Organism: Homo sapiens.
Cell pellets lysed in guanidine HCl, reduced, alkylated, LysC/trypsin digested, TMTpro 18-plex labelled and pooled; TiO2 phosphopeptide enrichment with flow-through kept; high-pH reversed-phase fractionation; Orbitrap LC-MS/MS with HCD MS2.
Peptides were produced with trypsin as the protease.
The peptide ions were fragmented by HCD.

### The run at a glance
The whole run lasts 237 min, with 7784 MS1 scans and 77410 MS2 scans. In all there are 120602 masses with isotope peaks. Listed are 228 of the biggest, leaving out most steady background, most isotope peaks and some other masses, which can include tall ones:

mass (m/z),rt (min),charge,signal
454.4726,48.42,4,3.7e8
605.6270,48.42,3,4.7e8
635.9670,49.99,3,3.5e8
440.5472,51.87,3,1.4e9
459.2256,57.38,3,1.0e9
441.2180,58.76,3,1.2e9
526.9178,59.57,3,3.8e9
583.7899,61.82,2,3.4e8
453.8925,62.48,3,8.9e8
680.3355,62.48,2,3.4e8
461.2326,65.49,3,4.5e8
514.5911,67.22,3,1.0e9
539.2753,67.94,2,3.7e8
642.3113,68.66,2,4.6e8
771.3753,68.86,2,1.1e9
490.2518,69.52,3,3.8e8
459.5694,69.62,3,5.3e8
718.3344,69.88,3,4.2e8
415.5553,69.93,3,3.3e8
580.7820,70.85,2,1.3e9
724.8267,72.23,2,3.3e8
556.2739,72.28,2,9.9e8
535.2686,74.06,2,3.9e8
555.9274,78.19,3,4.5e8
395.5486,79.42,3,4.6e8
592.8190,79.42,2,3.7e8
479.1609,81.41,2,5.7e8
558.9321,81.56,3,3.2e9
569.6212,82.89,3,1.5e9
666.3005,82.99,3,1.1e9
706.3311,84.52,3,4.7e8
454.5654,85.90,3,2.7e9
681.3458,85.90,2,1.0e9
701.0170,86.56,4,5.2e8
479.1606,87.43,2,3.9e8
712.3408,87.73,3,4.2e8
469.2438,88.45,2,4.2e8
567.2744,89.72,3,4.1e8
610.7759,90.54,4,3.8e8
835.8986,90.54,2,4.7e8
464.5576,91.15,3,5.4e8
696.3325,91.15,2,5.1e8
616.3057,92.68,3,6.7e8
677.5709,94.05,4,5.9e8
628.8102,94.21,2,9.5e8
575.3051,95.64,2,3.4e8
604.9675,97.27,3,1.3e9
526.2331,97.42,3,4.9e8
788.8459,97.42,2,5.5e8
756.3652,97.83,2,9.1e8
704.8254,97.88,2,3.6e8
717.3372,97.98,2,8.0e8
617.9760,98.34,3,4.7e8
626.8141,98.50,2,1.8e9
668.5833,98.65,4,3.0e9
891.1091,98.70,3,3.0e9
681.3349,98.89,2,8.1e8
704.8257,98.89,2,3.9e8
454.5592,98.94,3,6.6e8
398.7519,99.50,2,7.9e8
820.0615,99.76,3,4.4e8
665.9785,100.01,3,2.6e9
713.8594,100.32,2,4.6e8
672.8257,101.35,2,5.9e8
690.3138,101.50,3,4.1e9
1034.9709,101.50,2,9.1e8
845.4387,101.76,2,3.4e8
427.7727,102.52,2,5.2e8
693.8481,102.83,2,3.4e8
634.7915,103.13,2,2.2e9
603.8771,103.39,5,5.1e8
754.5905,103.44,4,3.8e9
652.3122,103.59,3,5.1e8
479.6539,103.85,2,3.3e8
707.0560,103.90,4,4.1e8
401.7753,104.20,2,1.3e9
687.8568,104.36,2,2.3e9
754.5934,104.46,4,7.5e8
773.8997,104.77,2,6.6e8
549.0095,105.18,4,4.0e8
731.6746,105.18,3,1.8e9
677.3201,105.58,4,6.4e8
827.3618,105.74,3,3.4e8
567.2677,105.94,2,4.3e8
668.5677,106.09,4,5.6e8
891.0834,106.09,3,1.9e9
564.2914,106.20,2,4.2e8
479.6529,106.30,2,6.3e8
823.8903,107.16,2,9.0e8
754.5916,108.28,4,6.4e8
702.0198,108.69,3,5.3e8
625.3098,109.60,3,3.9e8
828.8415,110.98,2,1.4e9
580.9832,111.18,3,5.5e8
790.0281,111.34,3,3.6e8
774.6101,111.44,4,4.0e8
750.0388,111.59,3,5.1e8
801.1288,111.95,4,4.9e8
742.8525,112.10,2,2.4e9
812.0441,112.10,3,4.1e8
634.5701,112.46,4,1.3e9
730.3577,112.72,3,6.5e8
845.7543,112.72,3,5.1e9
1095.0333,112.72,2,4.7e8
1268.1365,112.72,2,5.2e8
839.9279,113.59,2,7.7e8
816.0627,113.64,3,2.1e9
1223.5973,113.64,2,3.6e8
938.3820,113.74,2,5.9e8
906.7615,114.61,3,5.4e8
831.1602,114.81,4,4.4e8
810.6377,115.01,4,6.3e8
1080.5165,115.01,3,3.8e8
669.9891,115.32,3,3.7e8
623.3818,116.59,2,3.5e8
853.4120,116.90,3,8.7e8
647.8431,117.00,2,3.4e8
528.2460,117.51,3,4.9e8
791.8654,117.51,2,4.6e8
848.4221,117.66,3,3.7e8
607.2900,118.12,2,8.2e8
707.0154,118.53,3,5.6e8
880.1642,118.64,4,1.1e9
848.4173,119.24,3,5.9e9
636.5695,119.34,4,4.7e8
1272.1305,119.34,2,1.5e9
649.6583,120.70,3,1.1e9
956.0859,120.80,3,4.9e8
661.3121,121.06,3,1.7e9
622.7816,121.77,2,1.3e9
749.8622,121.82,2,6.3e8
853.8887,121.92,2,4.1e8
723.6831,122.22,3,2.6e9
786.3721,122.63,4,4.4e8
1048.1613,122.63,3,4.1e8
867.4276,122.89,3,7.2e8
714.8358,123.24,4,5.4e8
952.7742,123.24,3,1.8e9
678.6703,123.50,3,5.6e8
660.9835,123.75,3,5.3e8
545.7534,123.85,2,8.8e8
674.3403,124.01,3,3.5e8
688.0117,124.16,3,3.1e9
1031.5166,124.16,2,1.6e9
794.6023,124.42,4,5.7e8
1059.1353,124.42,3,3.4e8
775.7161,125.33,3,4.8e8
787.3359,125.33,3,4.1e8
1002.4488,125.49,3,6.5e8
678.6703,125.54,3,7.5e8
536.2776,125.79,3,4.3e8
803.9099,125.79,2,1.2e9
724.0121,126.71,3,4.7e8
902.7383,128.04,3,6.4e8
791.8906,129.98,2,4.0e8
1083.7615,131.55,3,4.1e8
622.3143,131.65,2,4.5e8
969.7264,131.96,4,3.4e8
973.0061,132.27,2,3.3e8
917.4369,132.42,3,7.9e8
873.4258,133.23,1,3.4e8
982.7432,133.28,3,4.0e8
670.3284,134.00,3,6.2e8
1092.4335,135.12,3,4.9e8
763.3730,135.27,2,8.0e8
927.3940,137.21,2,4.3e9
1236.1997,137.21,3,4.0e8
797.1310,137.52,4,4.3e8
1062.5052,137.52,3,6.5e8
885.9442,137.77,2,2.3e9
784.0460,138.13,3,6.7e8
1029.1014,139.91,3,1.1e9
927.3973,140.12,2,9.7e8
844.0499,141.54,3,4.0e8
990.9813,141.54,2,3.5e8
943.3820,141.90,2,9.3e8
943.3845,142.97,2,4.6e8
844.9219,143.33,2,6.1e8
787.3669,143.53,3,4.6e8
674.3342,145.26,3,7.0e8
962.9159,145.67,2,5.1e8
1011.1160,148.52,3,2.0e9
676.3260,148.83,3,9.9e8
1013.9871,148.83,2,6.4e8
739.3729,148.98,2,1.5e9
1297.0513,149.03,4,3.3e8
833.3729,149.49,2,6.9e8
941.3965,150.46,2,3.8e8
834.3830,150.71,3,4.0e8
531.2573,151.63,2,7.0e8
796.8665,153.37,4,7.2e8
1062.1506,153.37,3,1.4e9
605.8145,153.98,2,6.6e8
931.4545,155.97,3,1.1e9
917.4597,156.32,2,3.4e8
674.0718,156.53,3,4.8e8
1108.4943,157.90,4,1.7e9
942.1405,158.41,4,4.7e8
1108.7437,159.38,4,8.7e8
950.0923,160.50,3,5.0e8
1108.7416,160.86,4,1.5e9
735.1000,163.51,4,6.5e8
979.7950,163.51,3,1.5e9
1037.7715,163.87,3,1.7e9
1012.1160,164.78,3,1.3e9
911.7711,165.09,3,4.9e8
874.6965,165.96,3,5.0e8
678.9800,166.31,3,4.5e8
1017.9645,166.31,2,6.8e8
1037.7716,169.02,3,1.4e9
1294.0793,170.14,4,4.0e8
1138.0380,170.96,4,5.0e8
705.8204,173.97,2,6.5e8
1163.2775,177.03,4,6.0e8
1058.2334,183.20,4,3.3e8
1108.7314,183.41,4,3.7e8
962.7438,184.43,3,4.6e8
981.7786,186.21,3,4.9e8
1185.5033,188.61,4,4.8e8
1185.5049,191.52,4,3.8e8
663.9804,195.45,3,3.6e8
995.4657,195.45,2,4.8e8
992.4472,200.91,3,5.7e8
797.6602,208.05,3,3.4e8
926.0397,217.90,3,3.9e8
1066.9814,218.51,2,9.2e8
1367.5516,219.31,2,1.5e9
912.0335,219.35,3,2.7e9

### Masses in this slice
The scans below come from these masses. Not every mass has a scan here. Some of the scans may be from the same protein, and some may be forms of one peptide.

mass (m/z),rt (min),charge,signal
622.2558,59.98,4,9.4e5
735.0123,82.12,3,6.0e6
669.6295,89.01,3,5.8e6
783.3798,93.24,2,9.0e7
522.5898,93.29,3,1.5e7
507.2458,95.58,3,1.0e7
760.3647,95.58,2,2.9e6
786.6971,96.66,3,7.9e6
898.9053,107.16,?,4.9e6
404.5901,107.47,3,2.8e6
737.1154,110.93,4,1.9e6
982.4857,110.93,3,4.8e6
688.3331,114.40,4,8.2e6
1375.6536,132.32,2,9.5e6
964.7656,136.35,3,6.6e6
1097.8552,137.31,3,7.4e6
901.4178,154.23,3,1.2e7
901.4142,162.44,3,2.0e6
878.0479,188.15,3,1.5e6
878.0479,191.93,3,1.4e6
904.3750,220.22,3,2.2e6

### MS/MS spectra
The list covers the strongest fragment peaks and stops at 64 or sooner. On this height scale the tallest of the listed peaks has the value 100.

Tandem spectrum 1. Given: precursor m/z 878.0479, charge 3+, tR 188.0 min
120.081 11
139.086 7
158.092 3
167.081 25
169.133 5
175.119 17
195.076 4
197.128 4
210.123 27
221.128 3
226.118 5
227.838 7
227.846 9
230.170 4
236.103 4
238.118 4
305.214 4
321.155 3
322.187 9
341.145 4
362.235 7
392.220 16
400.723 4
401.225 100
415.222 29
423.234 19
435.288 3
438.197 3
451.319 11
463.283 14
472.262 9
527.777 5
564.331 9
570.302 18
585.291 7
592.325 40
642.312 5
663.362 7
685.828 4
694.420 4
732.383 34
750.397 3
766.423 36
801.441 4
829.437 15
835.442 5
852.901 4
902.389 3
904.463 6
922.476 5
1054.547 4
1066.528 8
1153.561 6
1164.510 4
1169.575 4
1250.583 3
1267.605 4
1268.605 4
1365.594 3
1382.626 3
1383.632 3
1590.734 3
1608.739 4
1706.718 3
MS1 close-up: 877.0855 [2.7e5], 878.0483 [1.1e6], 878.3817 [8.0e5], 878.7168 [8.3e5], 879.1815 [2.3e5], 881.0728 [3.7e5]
What each peak is:
175.119 → y1
322.187 → y2
423.234 → y3
570.302 → y4
766.423 → y6
1164.510 → y10
362.235 → b1
463.283 → b2
592.325 → b3
663.362 → b4
158.092 → y1-NH3
835.442 → y7-H3PO4
922.476 → y8-H3PO4
1066.528 → y10-H3PO4
1153.561 → y11-H3PO4
1267.605 → y12-H3PO4
1382.626 → y13-H3PO4
852.901 → y16-H3PO4(2+)
732.383 → b5-H3PO4
829.437 → b6-H3PO4
1054.547 → b8-H3PO4
1169.575 → b9-H3PO4
435.288 → a2
564.331 → a3
169.133 → int(PV-CO)
197.128 → int(PV)
226.118 → int(PQ)
341.145 → int(PQN(deam))
438.197 → int(PPQN(deam))
120.081 → immonium F
305.214 → whole tag
1268.605 → y12-H3PO4 M+1
1383.632 → y13-H3PO4 M+1
Candidate: (tmtpro)-GTEAS(ph)PPQN(deam)NSGSSS(ph)PVFTFR
Confidence in the match: 0.90
Close rivals: none found

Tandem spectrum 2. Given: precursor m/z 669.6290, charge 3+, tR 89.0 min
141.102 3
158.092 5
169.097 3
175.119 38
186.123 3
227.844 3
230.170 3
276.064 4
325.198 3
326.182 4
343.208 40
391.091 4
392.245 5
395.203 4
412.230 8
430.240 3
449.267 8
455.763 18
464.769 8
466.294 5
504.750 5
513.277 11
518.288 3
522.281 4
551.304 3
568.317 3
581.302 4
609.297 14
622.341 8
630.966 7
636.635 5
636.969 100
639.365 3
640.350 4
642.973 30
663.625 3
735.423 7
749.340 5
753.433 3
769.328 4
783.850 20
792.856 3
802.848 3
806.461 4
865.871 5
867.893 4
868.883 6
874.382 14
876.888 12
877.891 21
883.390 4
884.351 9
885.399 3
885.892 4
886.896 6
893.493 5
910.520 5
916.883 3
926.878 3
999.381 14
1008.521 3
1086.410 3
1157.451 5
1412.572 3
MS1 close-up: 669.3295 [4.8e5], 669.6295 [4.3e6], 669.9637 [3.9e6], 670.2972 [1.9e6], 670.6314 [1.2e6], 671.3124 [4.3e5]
What each peak is:
175.119 → y1
343.208 → y3
504.750 → y9(2+)
392.245 → b1
449.267 → b2
609.297 → b3
769.328 → b4
884.351 → b5
999.381 → b6
1086.410 → b7
1157.451 → b8
749.340 → b11(2+)
916.883 → b14(2+)
158.092 → y1-NH3
325.198 → y3-H2O
326.182 → y3-NH3
412.230 → y4-H3PO4
639.365 → y6-H3PO4
910.520 → y9-H3PO4
455.763 → y9-H3PO4(2+)
513.277 → y10-H3PO4(2+)
783.850 → b12-H3PO4(2+)
867.893 → b14-H3PO4(2+)
581.302 → a3
636.969 → precursor-H3PO4(3+)
663.625 → precursor-H2O(3+)
141.102 → int(PA-CO)
169.097 → int(PA)
276.064 → int(C(cam)D)
391.091 → int(C(cam)DD)
Candidate: (tmtpro)-SGC(cam)C(cam)DDSALARS(ph)PAR
Confidence in the match: 0.98
Close rivals: none found

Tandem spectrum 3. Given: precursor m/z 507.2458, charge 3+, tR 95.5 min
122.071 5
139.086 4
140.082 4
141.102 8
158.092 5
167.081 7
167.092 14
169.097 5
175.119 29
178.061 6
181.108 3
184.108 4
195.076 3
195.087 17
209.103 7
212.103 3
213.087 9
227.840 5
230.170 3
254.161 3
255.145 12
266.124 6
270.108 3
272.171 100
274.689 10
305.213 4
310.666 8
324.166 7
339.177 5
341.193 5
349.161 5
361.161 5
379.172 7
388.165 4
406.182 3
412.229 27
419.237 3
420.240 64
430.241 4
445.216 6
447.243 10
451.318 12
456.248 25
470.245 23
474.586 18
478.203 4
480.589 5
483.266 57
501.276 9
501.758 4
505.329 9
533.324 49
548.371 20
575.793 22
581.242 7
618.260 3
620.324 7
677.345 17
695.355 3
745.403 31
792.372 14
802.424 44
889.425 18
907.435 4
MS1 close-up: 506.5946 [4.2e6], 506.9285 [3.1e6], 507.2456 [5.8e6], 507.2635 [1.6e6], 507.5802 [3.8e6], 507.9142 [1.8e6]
What each peak is:
175.119 → y1
272.171 → y2
581.242 → y5
388.165 → y7(2+)
420.240 → b1
533.324 → b2
745.403 → b4
802.424 → b5
470.245 → b6(2+)
158.092 → y1-NH3
254.161 → y2-H2O
255.145 → y2-NH3
341.193 → y3-H3PO4
412.229 → y4-H3PO4
483.266 → y5-H3PO4
620.324 → y6-H3PO4
310.666 → y6-H3PO4(2+)
677.345 → y7-H3PO4
339.177 → y7-H3PO4(2+)
792.372 → y8-H3PO4
889.425 → y9-H3PO4
445.216 → y9-H3PO4(2+)
501.758 → y10-H3PO4(2+)
575.793 → b9-H3PO4(2+)
505.329 → a2
474.586 → precursor-H3PO4(3+)
167.092 → int(GH-CO)
181.108 → int(HA-CO)
195.087 → int(GH)
209.103 → int(HA)
213.087 → int(PD)
266.124 → int(GHA)
270.108 → int(PDG)
478.203 → int(PDGHA)
305.213 → whole tag
Candidate: (tmtpro)-DLPDGHAAS(ph)PR
Confidence in the match: 0.99
Close rivals: none found

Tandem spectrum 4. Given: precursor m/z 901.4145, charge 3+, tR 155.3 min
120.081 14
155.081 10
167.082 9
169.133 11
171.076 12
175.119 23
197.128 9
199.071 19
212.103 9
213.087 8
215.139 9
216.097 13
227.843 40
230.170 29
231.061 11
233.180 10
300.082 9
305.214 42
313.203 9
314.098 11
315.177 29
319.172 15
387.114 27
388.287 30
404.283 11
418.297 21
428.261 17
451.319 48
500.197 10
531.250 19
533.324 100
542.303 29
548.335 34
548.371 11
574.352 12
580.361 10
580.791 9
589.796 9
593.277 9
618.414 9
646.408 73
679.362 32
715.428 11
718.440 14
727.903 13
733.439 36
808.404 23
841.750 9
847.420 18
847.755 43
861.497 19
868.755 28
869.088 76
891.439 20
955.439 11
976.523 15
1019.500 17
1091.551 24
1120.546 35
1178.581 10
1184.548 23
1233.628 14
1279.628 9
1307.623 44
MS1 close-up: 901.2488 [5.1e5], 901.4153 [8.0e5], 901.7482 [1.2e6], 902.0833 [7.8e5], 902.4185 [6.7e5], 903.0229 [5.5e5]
What each peak is:
175.119 → y1
418.297 → b1
533.324 → b2
646.408 → b3
733.439 → b4
861.497 → b5
976.523 → b6
1091.551 → b7
1178.581 → b8
1307.623 → b9
315.177 → y3-H3PO4
428.261 → y4-H3PO4
542.303 → y5-H3PO4
679.362 → y6-H3PO4
808.404 → y7-H3PO4
955.439 → y8-H3PO4
1184.548 → y10-H3PO4
715.428 → b4-H2O
618.414 → a3
1279.628 → a9
868.755 → precursor-H3PO4(3+)
197.128 → int(IT-H2O)
215.139 → int(IT)
216.097 → int(SQ)
231.061 → int(DD)
305.214 → whole tag
869.088 → precursor-H3PO4(3+) M+1
Candidate: (tmtpro)-LDISQDDSEITQM(ox)EHNLAS(ph)R
Confidence in the match: 0.99
Close rivals: none found

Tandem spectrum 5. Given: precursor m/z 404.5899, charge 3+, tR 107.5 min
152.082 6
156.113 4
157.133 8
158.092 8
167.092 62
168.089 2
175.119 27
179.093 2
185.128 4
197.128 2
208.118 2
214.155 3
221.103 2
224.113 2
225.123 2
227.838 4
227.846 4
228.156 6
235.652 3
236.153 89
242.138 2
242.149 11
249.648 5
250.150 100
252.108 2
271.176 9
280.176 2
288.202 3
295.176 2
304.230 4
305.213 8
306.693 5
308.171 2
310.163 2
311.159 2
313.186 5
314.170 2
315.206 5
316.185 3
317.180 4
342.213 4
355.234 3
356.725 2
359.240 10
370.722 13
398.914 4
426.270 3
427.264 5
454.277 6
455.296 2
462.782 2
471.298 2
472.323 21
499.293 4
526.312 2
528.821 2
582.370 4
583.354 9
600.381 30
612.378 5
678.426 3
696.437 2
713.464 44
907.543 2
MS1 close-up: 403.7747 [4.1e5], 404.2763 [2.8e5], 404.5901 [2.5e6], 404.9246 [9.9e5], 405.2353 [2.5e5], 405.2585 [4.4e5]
What each peak is:
175.119 → y1
359.240 → y3
472.323 → y4
600.381 → y6
612.378 → b3
306.693 → b3(2+)
342.213 → b4(2+)
370.722 → b5(2+)
427.264 → b6(2+)
158.092 → y1-NH3
455.296 → y4-NH3
583.354 → y6-NH3
398.914 → precursor-NH3(3+)
242.149 → int(AGI)
308.171 → int(VHA)
355.234 → int(AGIL)
305.213 → whole tag
Candidate: (tmtpro)-AVHAGILAR
Confidence in the match: 0.65
Close rivals: (tmtpro)-AVHAGIALR (confidence 0.30)

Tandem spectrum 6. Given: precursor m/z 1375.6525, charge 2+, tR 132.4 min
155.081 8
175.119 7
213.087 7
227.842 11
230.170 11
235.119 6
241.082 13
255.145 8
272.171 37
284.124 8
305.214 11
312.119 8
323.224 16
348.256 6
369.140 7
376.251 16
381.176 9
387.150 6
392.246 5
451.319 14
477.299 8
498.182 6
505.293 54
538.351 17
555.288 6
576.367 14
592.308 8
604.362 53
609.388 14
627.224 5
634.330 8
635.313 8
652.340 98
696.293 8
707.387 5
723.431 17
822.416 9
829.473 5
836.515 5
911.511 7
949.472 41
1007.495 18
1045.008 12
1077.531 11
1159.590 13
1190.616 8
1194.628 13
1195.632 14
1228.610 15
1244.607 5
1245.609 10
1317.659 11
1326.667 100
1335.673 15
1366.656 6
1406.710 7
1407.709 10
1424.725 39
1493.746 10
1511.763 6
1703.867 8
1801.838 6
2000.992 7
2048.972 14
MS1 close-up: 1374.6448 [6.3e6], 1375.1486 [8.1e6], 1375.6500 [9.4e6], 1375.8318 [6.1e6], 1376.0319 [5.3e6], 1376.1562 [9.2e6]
What each peak is:
175.119 → y1
272.171 → y2
555.288 → y5
652.340 → y6
949.472 → y9
1077.531 → y10
1190.616 → y11
1424.725 → y13
376.251 → b1
505.293 → b2
604.362 → b3
829.473 → b6
1159.590 → b10
1801.838 → b15
255.145 → y2-NH3
634.330 → y6-H2O
635.313 → y6-NH3
1406.710 → y13-H2O
1407.709 → y13-NH3
1493.746 → y14-H3PO4
2048.972 → y21-H3PO4
1228.610 → b11-H3PO4
1703.867 → b15-H3PO4
2000.992 → b18-H3PO4
348.256 → a1
477.299 → a2
576.367 → a3
1326.667 → precursor-H3PO4(2+)
1366.656 → precursor-H2O(2+)
155.081 → int(PG)
235.119 → int(PH)
284.124 → int(PGE)
381.176 → int(EPPG)
305.214 → whole tag
Candidate: (tmtpro)-AEVPGATGGDS(ph)PHLQPAEPPGEPR
Confidence in the match: 0.99
Close rivals: none found

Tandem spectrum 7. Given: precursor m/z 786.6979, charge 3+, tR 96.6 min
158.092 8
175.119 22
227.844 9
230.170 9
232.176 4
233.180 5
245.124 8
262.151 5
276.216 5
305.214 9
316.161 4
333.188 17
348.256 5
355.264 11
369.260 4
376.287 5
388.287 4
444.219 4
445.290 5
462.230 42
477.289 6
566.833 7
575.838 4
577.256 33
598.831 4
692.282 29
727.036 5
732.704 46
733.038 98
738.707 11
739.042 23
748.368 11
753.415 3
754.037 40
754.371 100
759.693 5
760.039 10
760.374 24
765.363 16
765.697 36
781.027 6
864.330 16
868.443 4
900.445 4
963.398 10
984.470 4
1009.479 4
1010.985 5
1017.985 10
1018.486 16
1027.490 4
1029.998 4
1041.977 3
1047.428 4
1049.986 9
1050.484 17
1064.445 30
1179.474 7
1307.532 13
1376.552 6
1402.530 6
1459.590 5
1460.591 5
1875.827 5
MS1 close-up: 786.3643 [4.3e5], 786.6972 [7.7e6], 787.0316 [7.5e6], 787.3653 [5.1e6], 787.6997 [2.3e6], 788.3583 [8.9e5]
What each peak is:
175.119 → y1
262.151 → y2
333.188 → y3
462.230 → y4
577.256 → y5
692.282 → y6
864.330 → y8
963.398 → y9
1064.445 → y10
1179.474 → y11
1307.532 → y13
369.260 → b1(2+)
158.092 → y1-NH3
245.124 → y2-NH3
316.161 → y3-NH3
444.219 → y4-H2O
1047.428 → y10-NH3
1376.552 → y14-H3PO4
477.289 → b3-H3PO4(2+)
598.831 → b6-H3PO4(2+)
754.037 → precursor-H3PO4(3+)
765.363 → precursor-CH4SO(3+)
781.027 → precursor-NH3(3+)
305.214 → whole tag
754.371 → precursor-H3PO4(3+) M+1
765.697 → precursor-CH4SO(3+) M+1
Candidate: (tmtpro)-K(tmtpro)M(ox)S(ph)GADTVGDDDEASR
Confidence in the match: 0.99
Close rivals: none found

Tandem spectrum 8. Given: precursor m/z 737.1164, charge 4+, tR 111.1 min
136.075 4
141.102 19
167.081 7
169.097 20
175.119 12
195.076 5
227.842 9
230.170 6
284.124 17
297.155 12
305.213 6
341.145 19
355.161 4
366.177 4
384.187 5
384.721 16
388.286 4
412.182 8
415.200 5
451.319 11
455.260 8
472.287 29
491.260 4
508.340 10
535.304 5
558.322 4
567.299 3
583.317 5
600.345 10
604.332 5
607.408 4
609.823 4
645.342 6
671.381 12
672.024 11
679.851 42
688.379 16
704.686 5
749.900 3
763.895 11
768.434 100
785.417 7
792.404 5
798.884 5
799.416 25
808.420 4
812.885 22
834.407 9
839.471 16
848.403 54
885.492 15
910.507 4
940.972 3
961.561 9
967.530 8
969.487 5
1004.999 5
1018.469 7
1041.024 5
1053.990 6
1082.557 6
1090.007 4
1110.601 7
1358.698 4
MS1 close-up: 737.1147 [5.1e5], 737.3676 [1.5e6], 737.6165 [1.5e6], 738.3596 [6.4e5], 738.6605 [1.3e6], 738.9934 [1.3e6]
What each peak is:
175.119 → y1
472.287 → y4
600.345 → y5
671.381 → y6
768.434 → y7
384.721 → y7(2+)
839.471 → y8
910.507 → y9
967.530 → y10
1082.557 → y11
535.304 → b2
792.404 → b4
609.823 → b8(2+)
645.342 → b9(2+)
812.885 → b12(2+)
848.403 → b13(2+)
1018.469 → b17(2+)
1053.990 → b18(2+)
455.260 → y4-NH3
583.317 → y5-NH3
1358.698 → b10-H3PO4
679.851 → b10-H3PO4(2+)
763.895 → b12-H3PO4(2+)
799.416 → b13-H3PO4(2+)
940.972 → b16-H3PO4(2+)
969.487 → b17-H3PO4(2+)
1004.999 → b18-H3PO4(2+)
141.102 → int(PA-CO)
169.097 → int(PA)
284.124 → int(PAD)
297.155 → int(PAQ)
341.145 → int(PADG)
355.161 → int(APAD)
384.187 → int(AQPS)
412.182 → int(PADGA)
305.213 → whole tag
Candidate: (tmtpro)-TEQEAAQRAS(ph)PAAPADGAAPAQPSIR
Confidence in the match: 0.99
Close rivals: none found

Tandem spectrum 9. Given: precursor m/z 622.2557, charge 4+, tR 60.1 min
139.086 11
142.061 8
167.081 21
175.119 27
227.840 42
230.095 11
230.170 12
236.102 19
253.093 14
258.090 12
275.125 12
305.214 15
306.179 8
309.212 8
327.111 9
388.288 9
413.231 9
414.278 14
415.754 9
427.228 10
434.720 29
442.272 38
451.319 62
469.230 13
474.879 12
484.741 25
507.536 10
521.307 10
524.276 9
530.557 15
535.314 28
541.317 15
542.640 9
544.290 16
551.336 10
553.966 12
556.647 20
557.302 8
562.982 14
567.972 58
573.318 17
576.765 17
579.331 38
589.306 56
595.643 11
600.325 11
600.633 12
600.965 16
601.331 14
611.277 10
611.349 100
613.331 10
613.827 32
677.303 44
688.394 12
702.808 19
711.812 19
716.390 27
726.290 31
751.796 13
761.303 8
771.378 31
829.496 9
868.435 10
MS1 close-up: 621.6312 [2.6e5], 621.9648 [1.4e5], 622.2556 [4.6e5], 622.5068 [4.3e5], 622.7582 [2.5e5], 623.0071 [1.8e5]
What each peak is:
451.319 → y1
611.349 → y2
306.179 → y2(2+)
771.378 → y3
868.435 → y4
434.720 → y4(2+)
442.272 → b1
579.331 → b2
716.390 → b3
427.228 → b4(2+)
484.741 → b5(2+)
726.290 → b9(2+)
469.230 → y5-H3PO4(2+)
576.765 → b7-H3PO4(2+)
677.303 → b9-H3PO4(2+)
414.278 → a1
551.336 → a2
688.394 → a3
230.095 → int(PC(cam)-CO)
253.093 → int(HD)
258.090 → int(PC(cam))
275.125 → int(HH)
305.214 → whole tag
Candidate: (tmtpro)-HHHHDS(ph)DSNS(ph)PC(cam)C(cam)K(tmtpro)
Confidence in the match: 0.90
Close rivals: (tmtpro)-HHHHDSDS(ph)NS(ph)PC(cam)C(cam)K(tmtpro) (confidence 0.10)

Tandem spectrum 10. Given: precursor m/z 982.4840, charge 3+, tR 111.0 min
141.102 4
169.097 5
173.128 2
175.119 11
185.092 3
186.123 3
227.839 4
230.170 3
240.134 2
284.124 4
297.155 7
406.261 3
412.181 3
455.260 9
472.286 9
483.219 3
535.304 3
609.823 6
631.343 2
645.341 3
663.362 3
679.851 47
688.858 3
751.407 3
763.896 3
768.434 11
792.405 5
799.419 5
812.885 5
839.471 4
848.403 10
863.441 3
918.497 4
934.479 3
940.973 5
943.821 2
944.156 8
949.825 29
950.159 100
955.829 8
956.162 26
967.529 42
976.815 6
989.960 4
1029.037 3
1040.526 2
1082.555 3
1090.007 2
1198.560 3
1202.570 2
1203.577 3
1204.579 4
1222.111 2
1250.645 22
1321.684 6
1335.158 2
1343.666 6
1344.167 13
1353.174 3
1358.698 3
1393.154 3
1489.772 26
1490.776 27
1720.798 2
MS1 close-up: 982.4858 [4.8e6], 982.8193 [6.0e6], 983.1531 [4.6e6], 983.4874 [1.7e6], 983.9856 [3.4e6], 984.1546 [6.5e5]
The same neutral mass as scan 8, in a different charge state and at about the same time. The peaks in common include scan 8's b12(2+), b13(2+), y1, y4, y7, y8, y10 and y11.
What each peak is:
175.119 → y1
472.286 → y4
768.434 → y7
839.471 → y8
967.529 → y10
1082.555 → y11
1250.645 → y13
1321.684 → y14
1489.772 → y16
406.261 → b1
535.304 → b2
663.362 → b3
792.405 → b4
863.441 → b5
934.479 → b6
609.823 → b8(2+)
645.341 → b9(2+)
812.885 → b12(2+)
848.403 → b13(2+)
989.960 → b16(2+)
455.260 → y4-NH3
751.407 → y7-NH3
1358.698 → b10-H3PO4
679.851 → b10-H3PO4(2+)
763.896 → b12-H3PO4(2+)
799.419 → b13-H3PO4(2+)
940.973 → b16-H3PO4(2+)
1040.526 → b19-H3PO4(2+)
949.825 → precursor-H3PO4(3+)
976.815 → precursor-NH3(3+)
141.102 → int(PA-CO)
169.097 → int(PA)
185.092 → int(PS)
240.134 → int(PAA)
284.124 → int(PAD)
297.155 → int(PAQ)
412.181 → int(PADGA)
483.219 → int(PADGAA)
1490.776 → y16 M+1
Candidate: (tmtpro)-TEQEAAQRAS(ph)PAAPADGAAPAQPSIR
Confidence in the match: 0.99
Close rivals: none found

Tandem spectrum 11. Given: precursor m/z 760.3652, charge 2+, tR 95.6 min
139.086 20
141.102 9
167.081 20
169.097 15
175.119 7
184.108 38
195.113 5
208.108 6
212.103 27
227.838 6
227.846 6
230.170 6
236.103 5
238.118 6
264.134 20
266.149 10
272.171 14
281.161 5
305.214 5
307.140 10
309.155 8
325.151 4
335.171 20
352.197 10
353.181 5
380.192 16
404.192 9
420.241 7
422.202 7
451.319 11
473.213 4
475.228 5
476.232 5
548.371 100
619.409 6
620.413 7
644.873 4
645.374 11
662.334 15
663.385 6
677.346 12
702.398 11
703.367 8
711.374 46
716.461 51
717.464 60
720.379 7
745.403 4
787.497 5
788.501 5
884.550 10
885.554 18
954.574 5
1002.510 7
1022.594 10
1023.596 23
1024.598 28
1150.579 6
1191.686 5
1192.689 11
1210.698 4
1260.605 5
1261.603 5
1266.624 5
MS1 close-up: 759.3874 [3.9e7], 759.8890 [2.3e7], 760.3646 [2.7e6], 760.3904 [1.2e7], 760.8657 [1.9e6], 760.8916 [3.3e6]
The same neutral mass as scan 3, at another charge and at about the same time. The peaks in common include that scan's b1, b4, y1 and y2.
What each peak is:
175.119 → y1
272.171 → y2
420.241 → b1
745.403 → b4
677.346 → y7-H3PO4
1002.510 → y10-H3PO4
1150.579 → b9-H3PO4
711.374 → precursor-H3PO4(2+)
305.214 → whole tag
Candidate: (tmtpro)-DLPDGHAAS(ph)PR
Confidence in the match: 0.90
Close rivals: none found

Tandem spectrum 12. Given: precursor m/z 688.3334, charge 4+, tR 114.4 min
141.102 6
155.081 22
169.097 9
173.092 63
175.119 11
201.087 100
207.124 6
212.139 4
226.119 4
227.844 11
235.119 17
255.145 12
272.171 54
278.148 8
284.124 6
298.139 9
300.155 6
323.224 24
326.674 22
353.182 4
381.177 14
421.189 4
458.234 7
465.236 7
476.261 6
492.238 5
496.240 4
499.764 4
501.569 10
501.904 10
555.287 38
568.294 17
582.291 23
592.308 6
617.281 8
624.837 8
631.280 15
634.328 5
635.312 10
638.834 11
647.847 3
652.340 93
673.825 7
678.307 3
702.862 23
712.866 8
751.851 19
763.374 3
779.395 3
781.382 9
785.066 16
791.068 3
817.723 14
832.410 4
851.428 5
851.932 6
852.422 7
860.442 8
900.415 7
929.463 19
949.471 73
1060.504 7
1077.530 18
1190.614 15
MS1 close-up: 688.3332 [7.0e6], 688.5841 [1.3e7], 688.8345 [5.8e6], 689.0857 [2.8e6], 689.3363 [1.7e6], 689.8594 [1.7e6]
The same neutral mass as scan 6, in a different charge state, but 18 min earlier. The peaks in common include that scan's y1, y2, y5, y6, y9, y10 and y11.
What each peak is:
175.119 → y1
272.171 → y2
458.234 → y4
555.287 → y5
278.148 → y5(2+)
652.340 → y6
326.674 → y6(2+)
781.382 → y7
852.422 → y8
949.471 → y9
1077.530 → y10
1190.614 → y11
712.866 → y13(2+)
255.145 → y2-NH3
634.328 → y6-H2O
635.312 → y6-NH3
763.374 → y7-H2O
1060.504 → y10-NH3
141.102 → int(PA-CO)
155.081 → int(PG)
169.097 → int(PA)
173.092 → int(AT)
201.087 → int(AE)
207.124 → int(PH-CO)
226.119 → int(QP)
235.119 → int(PH)
284.124 → int(PGE)
298.139 → int(PAE)
381.177 → int(EPPG)
476.261 → int(PHLQ)
Candidate: (tmtpro)-AEVPGATGGDS(ph)PHLQPAEPPGEPR
Confidence in the match: 0.70
Close rivals: (tmtpro)-AEVPGAT(ph)GGDSPHLQPAEPPGEPR (confidence 0.15)

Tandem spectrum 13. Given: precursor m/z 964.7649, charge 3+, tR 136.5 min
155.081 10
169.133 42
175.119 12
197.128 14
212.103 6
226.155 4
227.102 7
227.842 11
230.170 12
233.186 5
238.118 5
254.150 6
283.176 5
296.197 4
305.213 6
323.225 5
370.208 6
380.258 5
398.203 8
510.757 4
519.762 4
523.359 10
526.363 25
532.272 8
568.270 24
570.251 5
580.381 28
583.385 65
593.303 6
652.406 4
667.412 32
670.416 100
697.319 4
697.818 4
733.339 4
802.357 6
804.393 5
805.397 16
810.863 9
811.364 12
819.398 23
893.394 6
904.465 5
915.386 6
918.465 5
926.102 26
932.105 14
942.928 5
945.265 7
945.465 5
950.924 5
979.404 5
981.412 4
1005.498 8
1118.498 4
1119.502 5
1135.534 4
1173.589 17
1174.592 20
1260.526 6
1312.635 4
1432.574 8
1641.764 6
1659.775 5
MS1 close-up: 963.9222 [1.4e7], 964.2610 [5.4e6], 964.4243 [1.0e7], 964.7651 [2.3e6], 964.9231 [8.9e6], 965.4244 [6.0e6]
What each peak is:
175.119 → y1
593.303 → y5
819.398 → y7
918.465 → y8
1005.498 → y9
1173.589 → y11
510.757 → b5(2+)
1135.534 → b6
568.270 → b6(2+)
1118.498 → b6-NH3
810.863 → b12-H3PO4(2+)
305.213 → whole tag
811.364 → b12-H3PO4(2+) M+1
1119.502 → b6-NH3 M+1
1174.592 → y11 M+1
Candidate: (tmtpro)-ERDWEN(deam)GS(ph)NASSPASVPEYTGPR as its M+1 isotope
Confidence in the match: 0.85
Close rivals: none found

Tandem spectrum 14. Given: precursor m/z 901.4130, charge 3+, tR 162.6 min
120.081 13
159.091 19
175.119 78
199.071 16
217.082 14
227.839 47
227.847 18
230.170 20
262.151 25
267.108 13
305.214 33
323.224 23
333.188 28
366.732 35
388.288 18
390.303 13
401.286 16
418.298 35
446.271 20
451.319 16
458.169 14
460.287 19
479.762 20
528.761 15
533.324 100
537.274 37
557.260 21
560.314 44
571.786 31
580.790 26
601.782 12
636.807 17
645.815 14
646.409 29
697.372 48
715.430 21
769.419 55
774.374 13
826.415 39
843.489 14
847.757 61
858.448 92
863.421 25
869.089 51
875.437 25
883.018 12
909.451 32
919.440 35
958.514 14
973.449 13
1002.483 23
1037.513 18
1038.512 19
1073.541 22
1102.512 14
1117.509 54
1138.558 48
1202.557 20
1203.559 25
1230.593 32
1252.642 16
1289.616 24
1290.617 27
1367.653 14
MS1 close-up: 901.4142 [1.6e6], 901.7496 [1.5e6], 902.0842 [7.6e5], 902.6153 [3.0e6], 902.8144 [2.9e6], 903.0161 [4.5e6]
The same precursor as scan 4, but 7 min later. A modification may sit on another residue here, which would move the fragments between the two sites. Shared peaks include scan 4's b1, b2, b3 and y1.
What each peak is:
175.119 → y1
262.151 → y2
333.188 → y3
446.271 → y4
560.314 → y5
697.372 → y6
826.415 → y7
973.449 → y8
1202.557 → y10
601.782 → y10(2+)
418.298 → b1
533.324 → b2
646.409 → b3
909.451 → y8-CH4SO
1037.513 → y9-CH4SO
1138.558 → y10-CH4SO
715.430 → b4-H3PO4
843.489 → b5-H3PO4
958.514 → b6-H3PO4
1073.541 → b7-H3PO4
1289.616 → b9-H3PO4
390.303 → a1
305.214 → whole tag
1038.512 → y9-CH4SO M+1
1203.559 → y10 M+1
1290.617 → b9-H3PO4 M+1
Candidate: (tmtpro)-LDIS(ph)QDDSEITQM(ox)EHNLASR
Confidence in the match: 0.99
Close rivals: none found

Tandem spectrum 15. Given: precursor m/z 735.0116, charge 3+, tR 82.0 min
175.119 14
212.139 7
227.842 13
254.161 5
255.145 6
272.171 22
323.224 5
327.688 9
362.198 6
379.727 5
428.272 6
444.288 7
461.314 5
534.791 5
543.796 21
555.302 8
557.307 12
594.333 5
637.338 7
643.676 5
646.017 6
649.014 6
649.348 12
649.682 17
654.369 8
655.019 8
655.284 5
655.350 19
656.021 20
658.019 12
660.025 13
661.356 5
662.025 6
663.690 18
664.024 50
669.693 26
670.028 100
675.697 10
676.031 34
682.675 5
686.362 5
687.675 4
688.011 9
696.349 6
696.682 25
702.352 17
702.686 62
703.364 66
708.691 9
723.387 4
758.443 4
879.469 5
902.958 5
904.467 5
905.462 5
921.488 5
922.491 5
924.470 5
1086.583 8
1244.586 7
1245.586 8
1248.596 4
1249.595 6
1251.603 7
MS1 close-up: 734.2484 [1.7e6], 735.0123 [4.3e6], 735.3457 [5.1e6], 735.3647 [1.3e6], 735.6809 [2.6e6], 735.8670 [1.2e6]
What each peak is:
175.119 → y1
272.171 → y2
428.272 → y3
654.369 → y5
327.688 → y5(2+)
461.314 → b1
758.443 → b4
379.727 → b4(2+)
254.161 → y2-H2O
255.145 → y2-NH3
637.338 → y5-NH3
723.387 → y6-H3PO4
362.198 → y6-H3PO4(2+)
921.488 → y8-H3PO4
1086.583 → b8-H3PO4
543.796 → b8-H3PO4(2+)
702.352 → precursor-H3PO4(3+)
922.491 → y8-H3PO4 M+1
Candidate: (tmtpro)-RPAEATSS(ph)PTS(ph)PERPR
Confidence in the match: 0.80
Close rivals: (tmtpro)-RPAEATS(ph)SPTS(ph)PERPR (confidence 0.10); (tmtpro)-RPAEAT(ph)SSPTS(ph)PERPR (confidence 0.05)

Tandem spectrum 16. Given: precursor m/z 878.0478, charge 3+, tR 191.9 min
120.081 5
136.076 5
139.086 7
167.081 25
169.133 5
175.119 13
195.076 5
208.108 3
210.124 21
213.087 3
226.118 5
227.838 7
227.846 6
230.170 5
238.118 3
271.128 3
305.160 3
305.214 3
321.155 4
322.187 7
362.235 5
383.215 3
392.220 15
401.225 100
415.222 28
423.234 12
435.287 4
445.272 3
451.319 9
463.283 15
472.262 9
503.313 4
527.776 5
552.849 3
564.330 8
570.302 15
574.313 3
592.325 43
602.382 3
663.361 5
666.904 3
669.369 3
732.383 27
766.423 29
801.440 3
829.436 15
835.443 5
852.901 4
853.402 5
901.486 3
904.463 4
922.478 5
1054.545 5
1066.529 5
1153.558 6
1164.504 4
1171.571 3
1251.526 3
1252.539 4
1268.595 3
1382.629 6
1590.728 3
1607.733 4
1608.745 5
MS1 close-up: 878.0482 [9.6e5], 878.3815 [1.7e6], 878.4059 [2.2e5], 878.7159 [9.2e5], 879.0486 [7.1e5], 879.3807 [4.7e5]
Same precursor as scan 1, but 4 min later. A modification may sit on another residue here, which would move the fragments between the two sites. Shared peaks include that scan's b3, b4, y1, y2, y3, y4, y6 and y10.
What each peak is:
175.119 → y1
322.187 → y2
423.234 → y3
570.302 → y4
669.369 → y5
766.423 → y6
1164.504 → y10
1251.526 → y11
362.235 → b1
463.283 → b2
592.325 → b3
663.361 → b4
305.160 → y2-NH3
835.443 → y7-H3PO4
922.478 → y8-H3PO4
1066.529 → y10-H3PO4
1153.558 → y11-H3PO4
1268.595 → y12-H3PO4
1382.629 → y13-H3PO4
1607.733 → y15-H3PO4
852.901 → y16-H3PO4(2+)
445.272 → b2-H2O
574.313 → b3-H2O
732.383 → b5-H3PO4
829.436 → b6-H3PO4
1054.545 → b8-H3PO4
435.287 → a2
564.330 → a3
226.118 → int(PQ)
120.081 → immonium F
305.214 → whole tag
853.402 → y16-H3PO4(2+) M+1
1252.539 → y11 M+1
1608.745 → y15-H3PO4 M+1
Candidate: (tmtpro)-GTEAS(ph)PPQNN(deam)SGSSS(ph)PVFTFR
Confidence in the match: 0.80
Close rivals: (tmtpro)-GTEAS(ph)PPQN(deam)NSGSSS(ph)PVFTFR (confidence 0.05)

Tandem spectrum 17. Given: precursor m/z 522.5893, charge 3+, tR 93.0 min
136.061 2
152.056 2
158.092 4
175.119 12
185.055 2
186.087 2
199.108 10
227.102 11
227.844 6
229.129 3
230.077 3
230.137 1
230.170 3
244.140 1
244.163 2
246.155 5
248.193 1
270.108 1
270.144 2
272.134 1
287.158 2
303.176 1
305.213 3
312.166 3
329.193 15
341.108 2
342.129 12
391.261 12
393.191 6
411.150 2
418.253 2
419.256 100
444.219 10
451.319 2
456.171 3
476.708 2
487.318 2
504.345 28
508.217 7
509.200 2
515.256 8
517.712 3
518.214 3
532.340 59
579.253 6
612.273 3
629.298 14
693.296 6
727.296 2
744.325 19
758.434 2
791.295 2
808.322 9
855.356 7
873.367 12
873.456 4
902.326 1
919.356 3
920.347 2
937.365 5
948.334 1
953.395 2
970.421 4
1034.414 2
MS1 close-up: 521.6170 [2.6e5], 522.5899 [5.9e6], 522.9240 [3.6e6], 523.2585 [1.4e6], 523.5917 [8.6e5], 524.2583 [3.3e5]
What each peak is:
175.119 → y1
246.155 → y2
393.191 → y3
508.217 → y4
579.253 → y5
693.296 → y6
808.322 → y7
937.365 → y8
1034.414 → y9
517.712 → y9(2+)
419.256 → b1
532.340 → b2
758.434 → b4
873.456 → b5
158.092 → y1-NH3
229.129 → y2-NH3
329.193 → y3-CH4SO
444.219 → y4-CH4SO
515.256 → y5-CH4SO
629.298 → y6-CH4SO
744.325 → y7-CH4SO
791.295 → y7-NH3
873.367 → y8-CH4SO
919.356 → y8-H2O
970.421 → y9-CH4SO
509.200 → y9-NH3(2+)
391.261 → a1
504.345 → a2
186.087 → int(NA)
199.108 → int(PE-CO)
227.102 → int(PE)
230.077 → int(DN)
342.129 → int(PED)
456.171 → int(PEDN)
305.213 → whole tag
518.214 → y9(2+) M+1
Candidate: (tmtpro)-NIPEDNADM(ox)AR
Confidence in the match: 0.99
Close rivals: none found

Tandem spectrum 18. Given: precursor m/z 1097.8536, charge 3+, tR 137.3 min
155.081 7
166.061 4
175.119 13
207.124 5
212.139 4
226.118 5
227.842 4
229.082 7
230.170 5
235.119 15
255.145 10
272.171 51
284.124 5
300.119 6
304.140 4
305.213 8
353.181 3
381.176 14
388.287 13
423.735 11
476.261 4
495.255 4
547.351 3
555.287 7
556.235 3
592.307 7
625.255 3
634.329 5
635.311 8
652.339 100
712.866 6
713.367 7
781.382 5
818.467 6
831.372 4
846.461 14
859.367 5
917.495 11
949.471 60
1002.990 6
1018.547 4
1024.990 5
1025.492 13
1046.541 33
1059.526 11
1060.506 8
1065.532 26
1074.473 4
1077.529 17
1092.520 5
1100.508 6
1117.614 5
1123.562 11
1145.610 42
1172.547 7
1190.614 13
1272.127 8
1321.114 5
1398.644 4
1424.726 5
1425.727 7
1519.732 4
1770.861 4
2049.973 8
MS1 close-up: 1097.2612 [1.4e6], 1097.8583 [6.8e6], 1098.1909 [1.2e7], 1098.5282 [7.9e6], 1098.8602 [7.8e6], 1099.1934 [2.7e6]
Relative to scan 6, the neutral mass is about 541.25 Da heavier. The peaks in common include scan 6's y1, y2, y5, y6, y9, y10, y11 and y13. Shifted by that mass: scan 6's b1 to 917.495 (b6 here), b2 to 1046.541 (b7 here), b3 to 1145.610 (b8 here).
What each peak is:
175.119 → y1
272.171 → y2
555.287 → y5
652.339 → y6
781.382 → y7
949.471 → y9
1077.529 → y10
1190.614 → y11
1424.726 → y13
712.866 → y13(2+)
229.082 → b2
300.119 → b3
846.461 → b5
423.735 → b5(2+)
917.495 → b6
1046.541 → b7
1145.610 → b8
255.145 → y2-NH3
634.329 → y6-H2O
635.311 → y6-NH3
1059.526 → y10-H2O
1060.506 → y10-NH3
1024.990 → y21-H3PO4(2+)
818.467 → a5
1018.547 → a7
1117.614 → a8
155.081 → int(PG)
207.124 → int(PH-CO)
226.118 → int(QP)
235.119 → int(PH)
284.124 → int(PGE)
381.176 → int(EPPG)
476.261 → int(PHLQ)
547.351 → int(NK(tmtpro))
305.213 → whole tag
713.367 → y13(2+) M+1
1425.727 → y13 M+1
Candidate: (ac)-ADANK(tmtpro)AEVPGATGGDS(ph)PHLQPAEPPGEPR
Confidence in the match: 0.90
Close rivals: (ac)-ADANK(tmtpro)AEVPGAT(ph)GGDSPHLQPAEPPGEPR (confidence 0.10)

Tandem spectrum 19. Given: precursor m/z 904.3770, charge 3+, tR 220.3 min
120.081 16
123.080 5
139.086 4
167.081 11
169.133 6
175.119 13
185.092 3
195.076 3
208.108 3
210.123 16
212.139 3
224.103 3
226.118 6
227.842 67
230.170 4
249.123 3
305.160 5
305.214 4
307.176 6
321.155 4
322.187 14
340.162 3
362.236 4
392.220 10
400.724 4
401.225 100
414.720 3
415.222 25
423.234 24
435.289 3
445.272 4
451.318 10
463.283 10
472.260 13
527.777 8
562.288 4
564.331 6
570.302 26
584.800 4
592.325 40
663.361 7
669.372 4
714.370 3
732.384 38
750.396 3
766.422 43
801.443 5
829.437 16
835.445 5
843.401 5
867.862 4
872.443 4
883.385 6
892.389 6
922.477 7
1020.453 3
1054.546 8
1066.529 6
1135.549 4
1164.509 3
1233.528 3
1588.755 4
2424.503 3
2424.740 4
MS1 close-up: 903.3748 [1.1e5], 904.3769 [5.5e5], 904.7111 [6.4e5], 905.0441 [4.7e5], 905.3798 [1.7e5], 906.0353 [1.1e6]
Relative to scan 1, the neutral mass is about 78.99 Da heavier. Shared peaks include that scan's b3, b4, y1, y2, y3, y4, y6 and y10.
What each peak is:
175.119 → y1
322.187 → y2
423.234 → y3
570.302 → y4
669.372 → y5
766.422 → y6
1020.453 → y8
1164.509 → y10
362.236 → b1
463.283 → b2
592.325 → b3
663.361 → b4
305.160 → y2-NH3
835.445 → y7-H3PO4
922.477 → y8-H3PO4
1066.529 → y10-H3PO4
1233.528 → y11-H3PO4
892.389 → y16-H3PO4(2+)
445.272 → b2-H2O
732.384 → b5-H3PO4
829.437 → b6-H3PO4
1054.546 → b8-H3PO4
435.289 → a2
564.331 → a3
226.118 → int(PQ)
249.123 → int(FT)
340.162 → int(PQN)
120.081 → immonium F
305.214 → whole tag
Candidate: (tmtpro)-GTEAS(ph)PPQNNS(ph)GSSS(ph)PVFTFR
Confidence in the match: 0.90
Close rivals: none found

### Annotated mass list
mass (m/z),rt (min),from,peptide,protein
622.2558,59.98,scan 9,(tmtpro)-HHHHDS(ph)DSNS(ph)PC(cam)C(cam)K(tmtpro) (site uncertain),MMTAG2
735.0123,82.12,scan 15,(tmtpro)-RPAEATSS(ph)PTS(ph)PERPR (site uncertain),MMTAG2
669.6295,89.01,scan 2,(tmtpro)-SGC(cam)C(cam)DDSALARS(ph)PAR,CAMSAP3
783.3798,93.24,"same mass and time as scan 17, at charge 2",(tmtpro)-NIPEDNADM(ox)AR,ATIC
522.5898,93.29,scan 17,(tmtpro)-NIPEDNADM(ox)AR,ATIC
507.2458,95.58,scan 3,(tmtpro)-DLPDGHAAS(ph)PR,CAMSAP3
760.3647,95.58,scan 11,(tmtpro)-DLPDGHAAS(ph)PR,CAMSAP3
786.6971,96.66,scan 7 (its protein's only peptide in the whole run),(tmtpro)-K(tmtpro)M(ox)S(ph)GADTVGDDDEASR,RGS3 (rests on one peptide)
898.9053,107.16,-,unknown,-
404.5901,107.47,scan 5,(tmtpro)-AVHAGILAR (uncertain),"ATIC, if the peptide is right"
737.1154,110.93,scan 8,(tmtpro)-TEQEAAQRAS(ph)PAAPADGAAPAQPSIR,CAMSAP3
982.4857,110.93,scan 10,(tmtpro)-TEQEAAQRAS(ph)PAAPADGAAPAQPSIR,CAMSAP3
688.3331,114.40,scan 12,(tmtpro)-AEVPGATGGDS(ph)PHLQPAEPPGEPR (site uncertain),MYEF2
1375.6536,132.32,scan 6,(tmtpro)-AEVPGATGGDS(ph)PHLQPAEPPGEPR,MYEF2
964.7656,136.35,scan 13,(tmtpro)-ERDWEN(deam)GS(ph)NASSPASVPEYTGPR as its M+1 isotope,CAMSAP3
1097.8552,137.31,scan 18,(ac)-ADANK(tmtpro)AEVPGATGGDS(ph)PHLQPAEPPGEPR (site uncertain),MYEF2
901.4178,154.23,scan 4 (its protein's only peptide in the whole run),(tmtpro)-LDISQDDSEITQM(ox)EHNLAS(ph)R,FAM135A (rests on one peptide)
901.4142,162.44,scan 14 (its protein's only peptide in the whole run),(tmtpro)-LDIS(ph)QDDSEITQM(ox)EHNLASR,FAM135A (rests on one peptide)
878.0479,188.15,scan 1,(tmtpro)-GTEAS(ph)PPQN(deam)NSGSSS(ph)PVFTFR,CAMSAP3
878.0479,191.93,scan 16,(tmtpro)-GTEAS(ph)PPQNN(deam)SGSSS(ph)PVFTFR (uncertain),CAMSAP3
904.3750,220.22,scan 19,(tmtpro)-GTEAS(ph)PPQNNS(ph)GSSS(ph)PVFTFR,CAMSAP3

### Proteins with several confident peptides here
- Scans 1, 2, 3, 8, 10, 11, 13, 16 and 19: 5 peptides of Calmodulin-regulated spectrin-associated protein 3 (CAMSAP3, Q9P1Y5). These scans cover residues 184-209, 326-357, 1020-1034 and 1089-1111 of its 1249 residues.
- Scans 6, 12 and 18: 2 peptides of Myelin expression factor 2 (MYEF2, Q9P2K5). These scans cover residues 2-30 of its 600 residues.
- Scans 9 and 15: 2 peptides of Multiple myeloma tumor-associated protein 2 (MMTAG2, Q9BU76). These scans cover residues 210-239 of its 263 residues.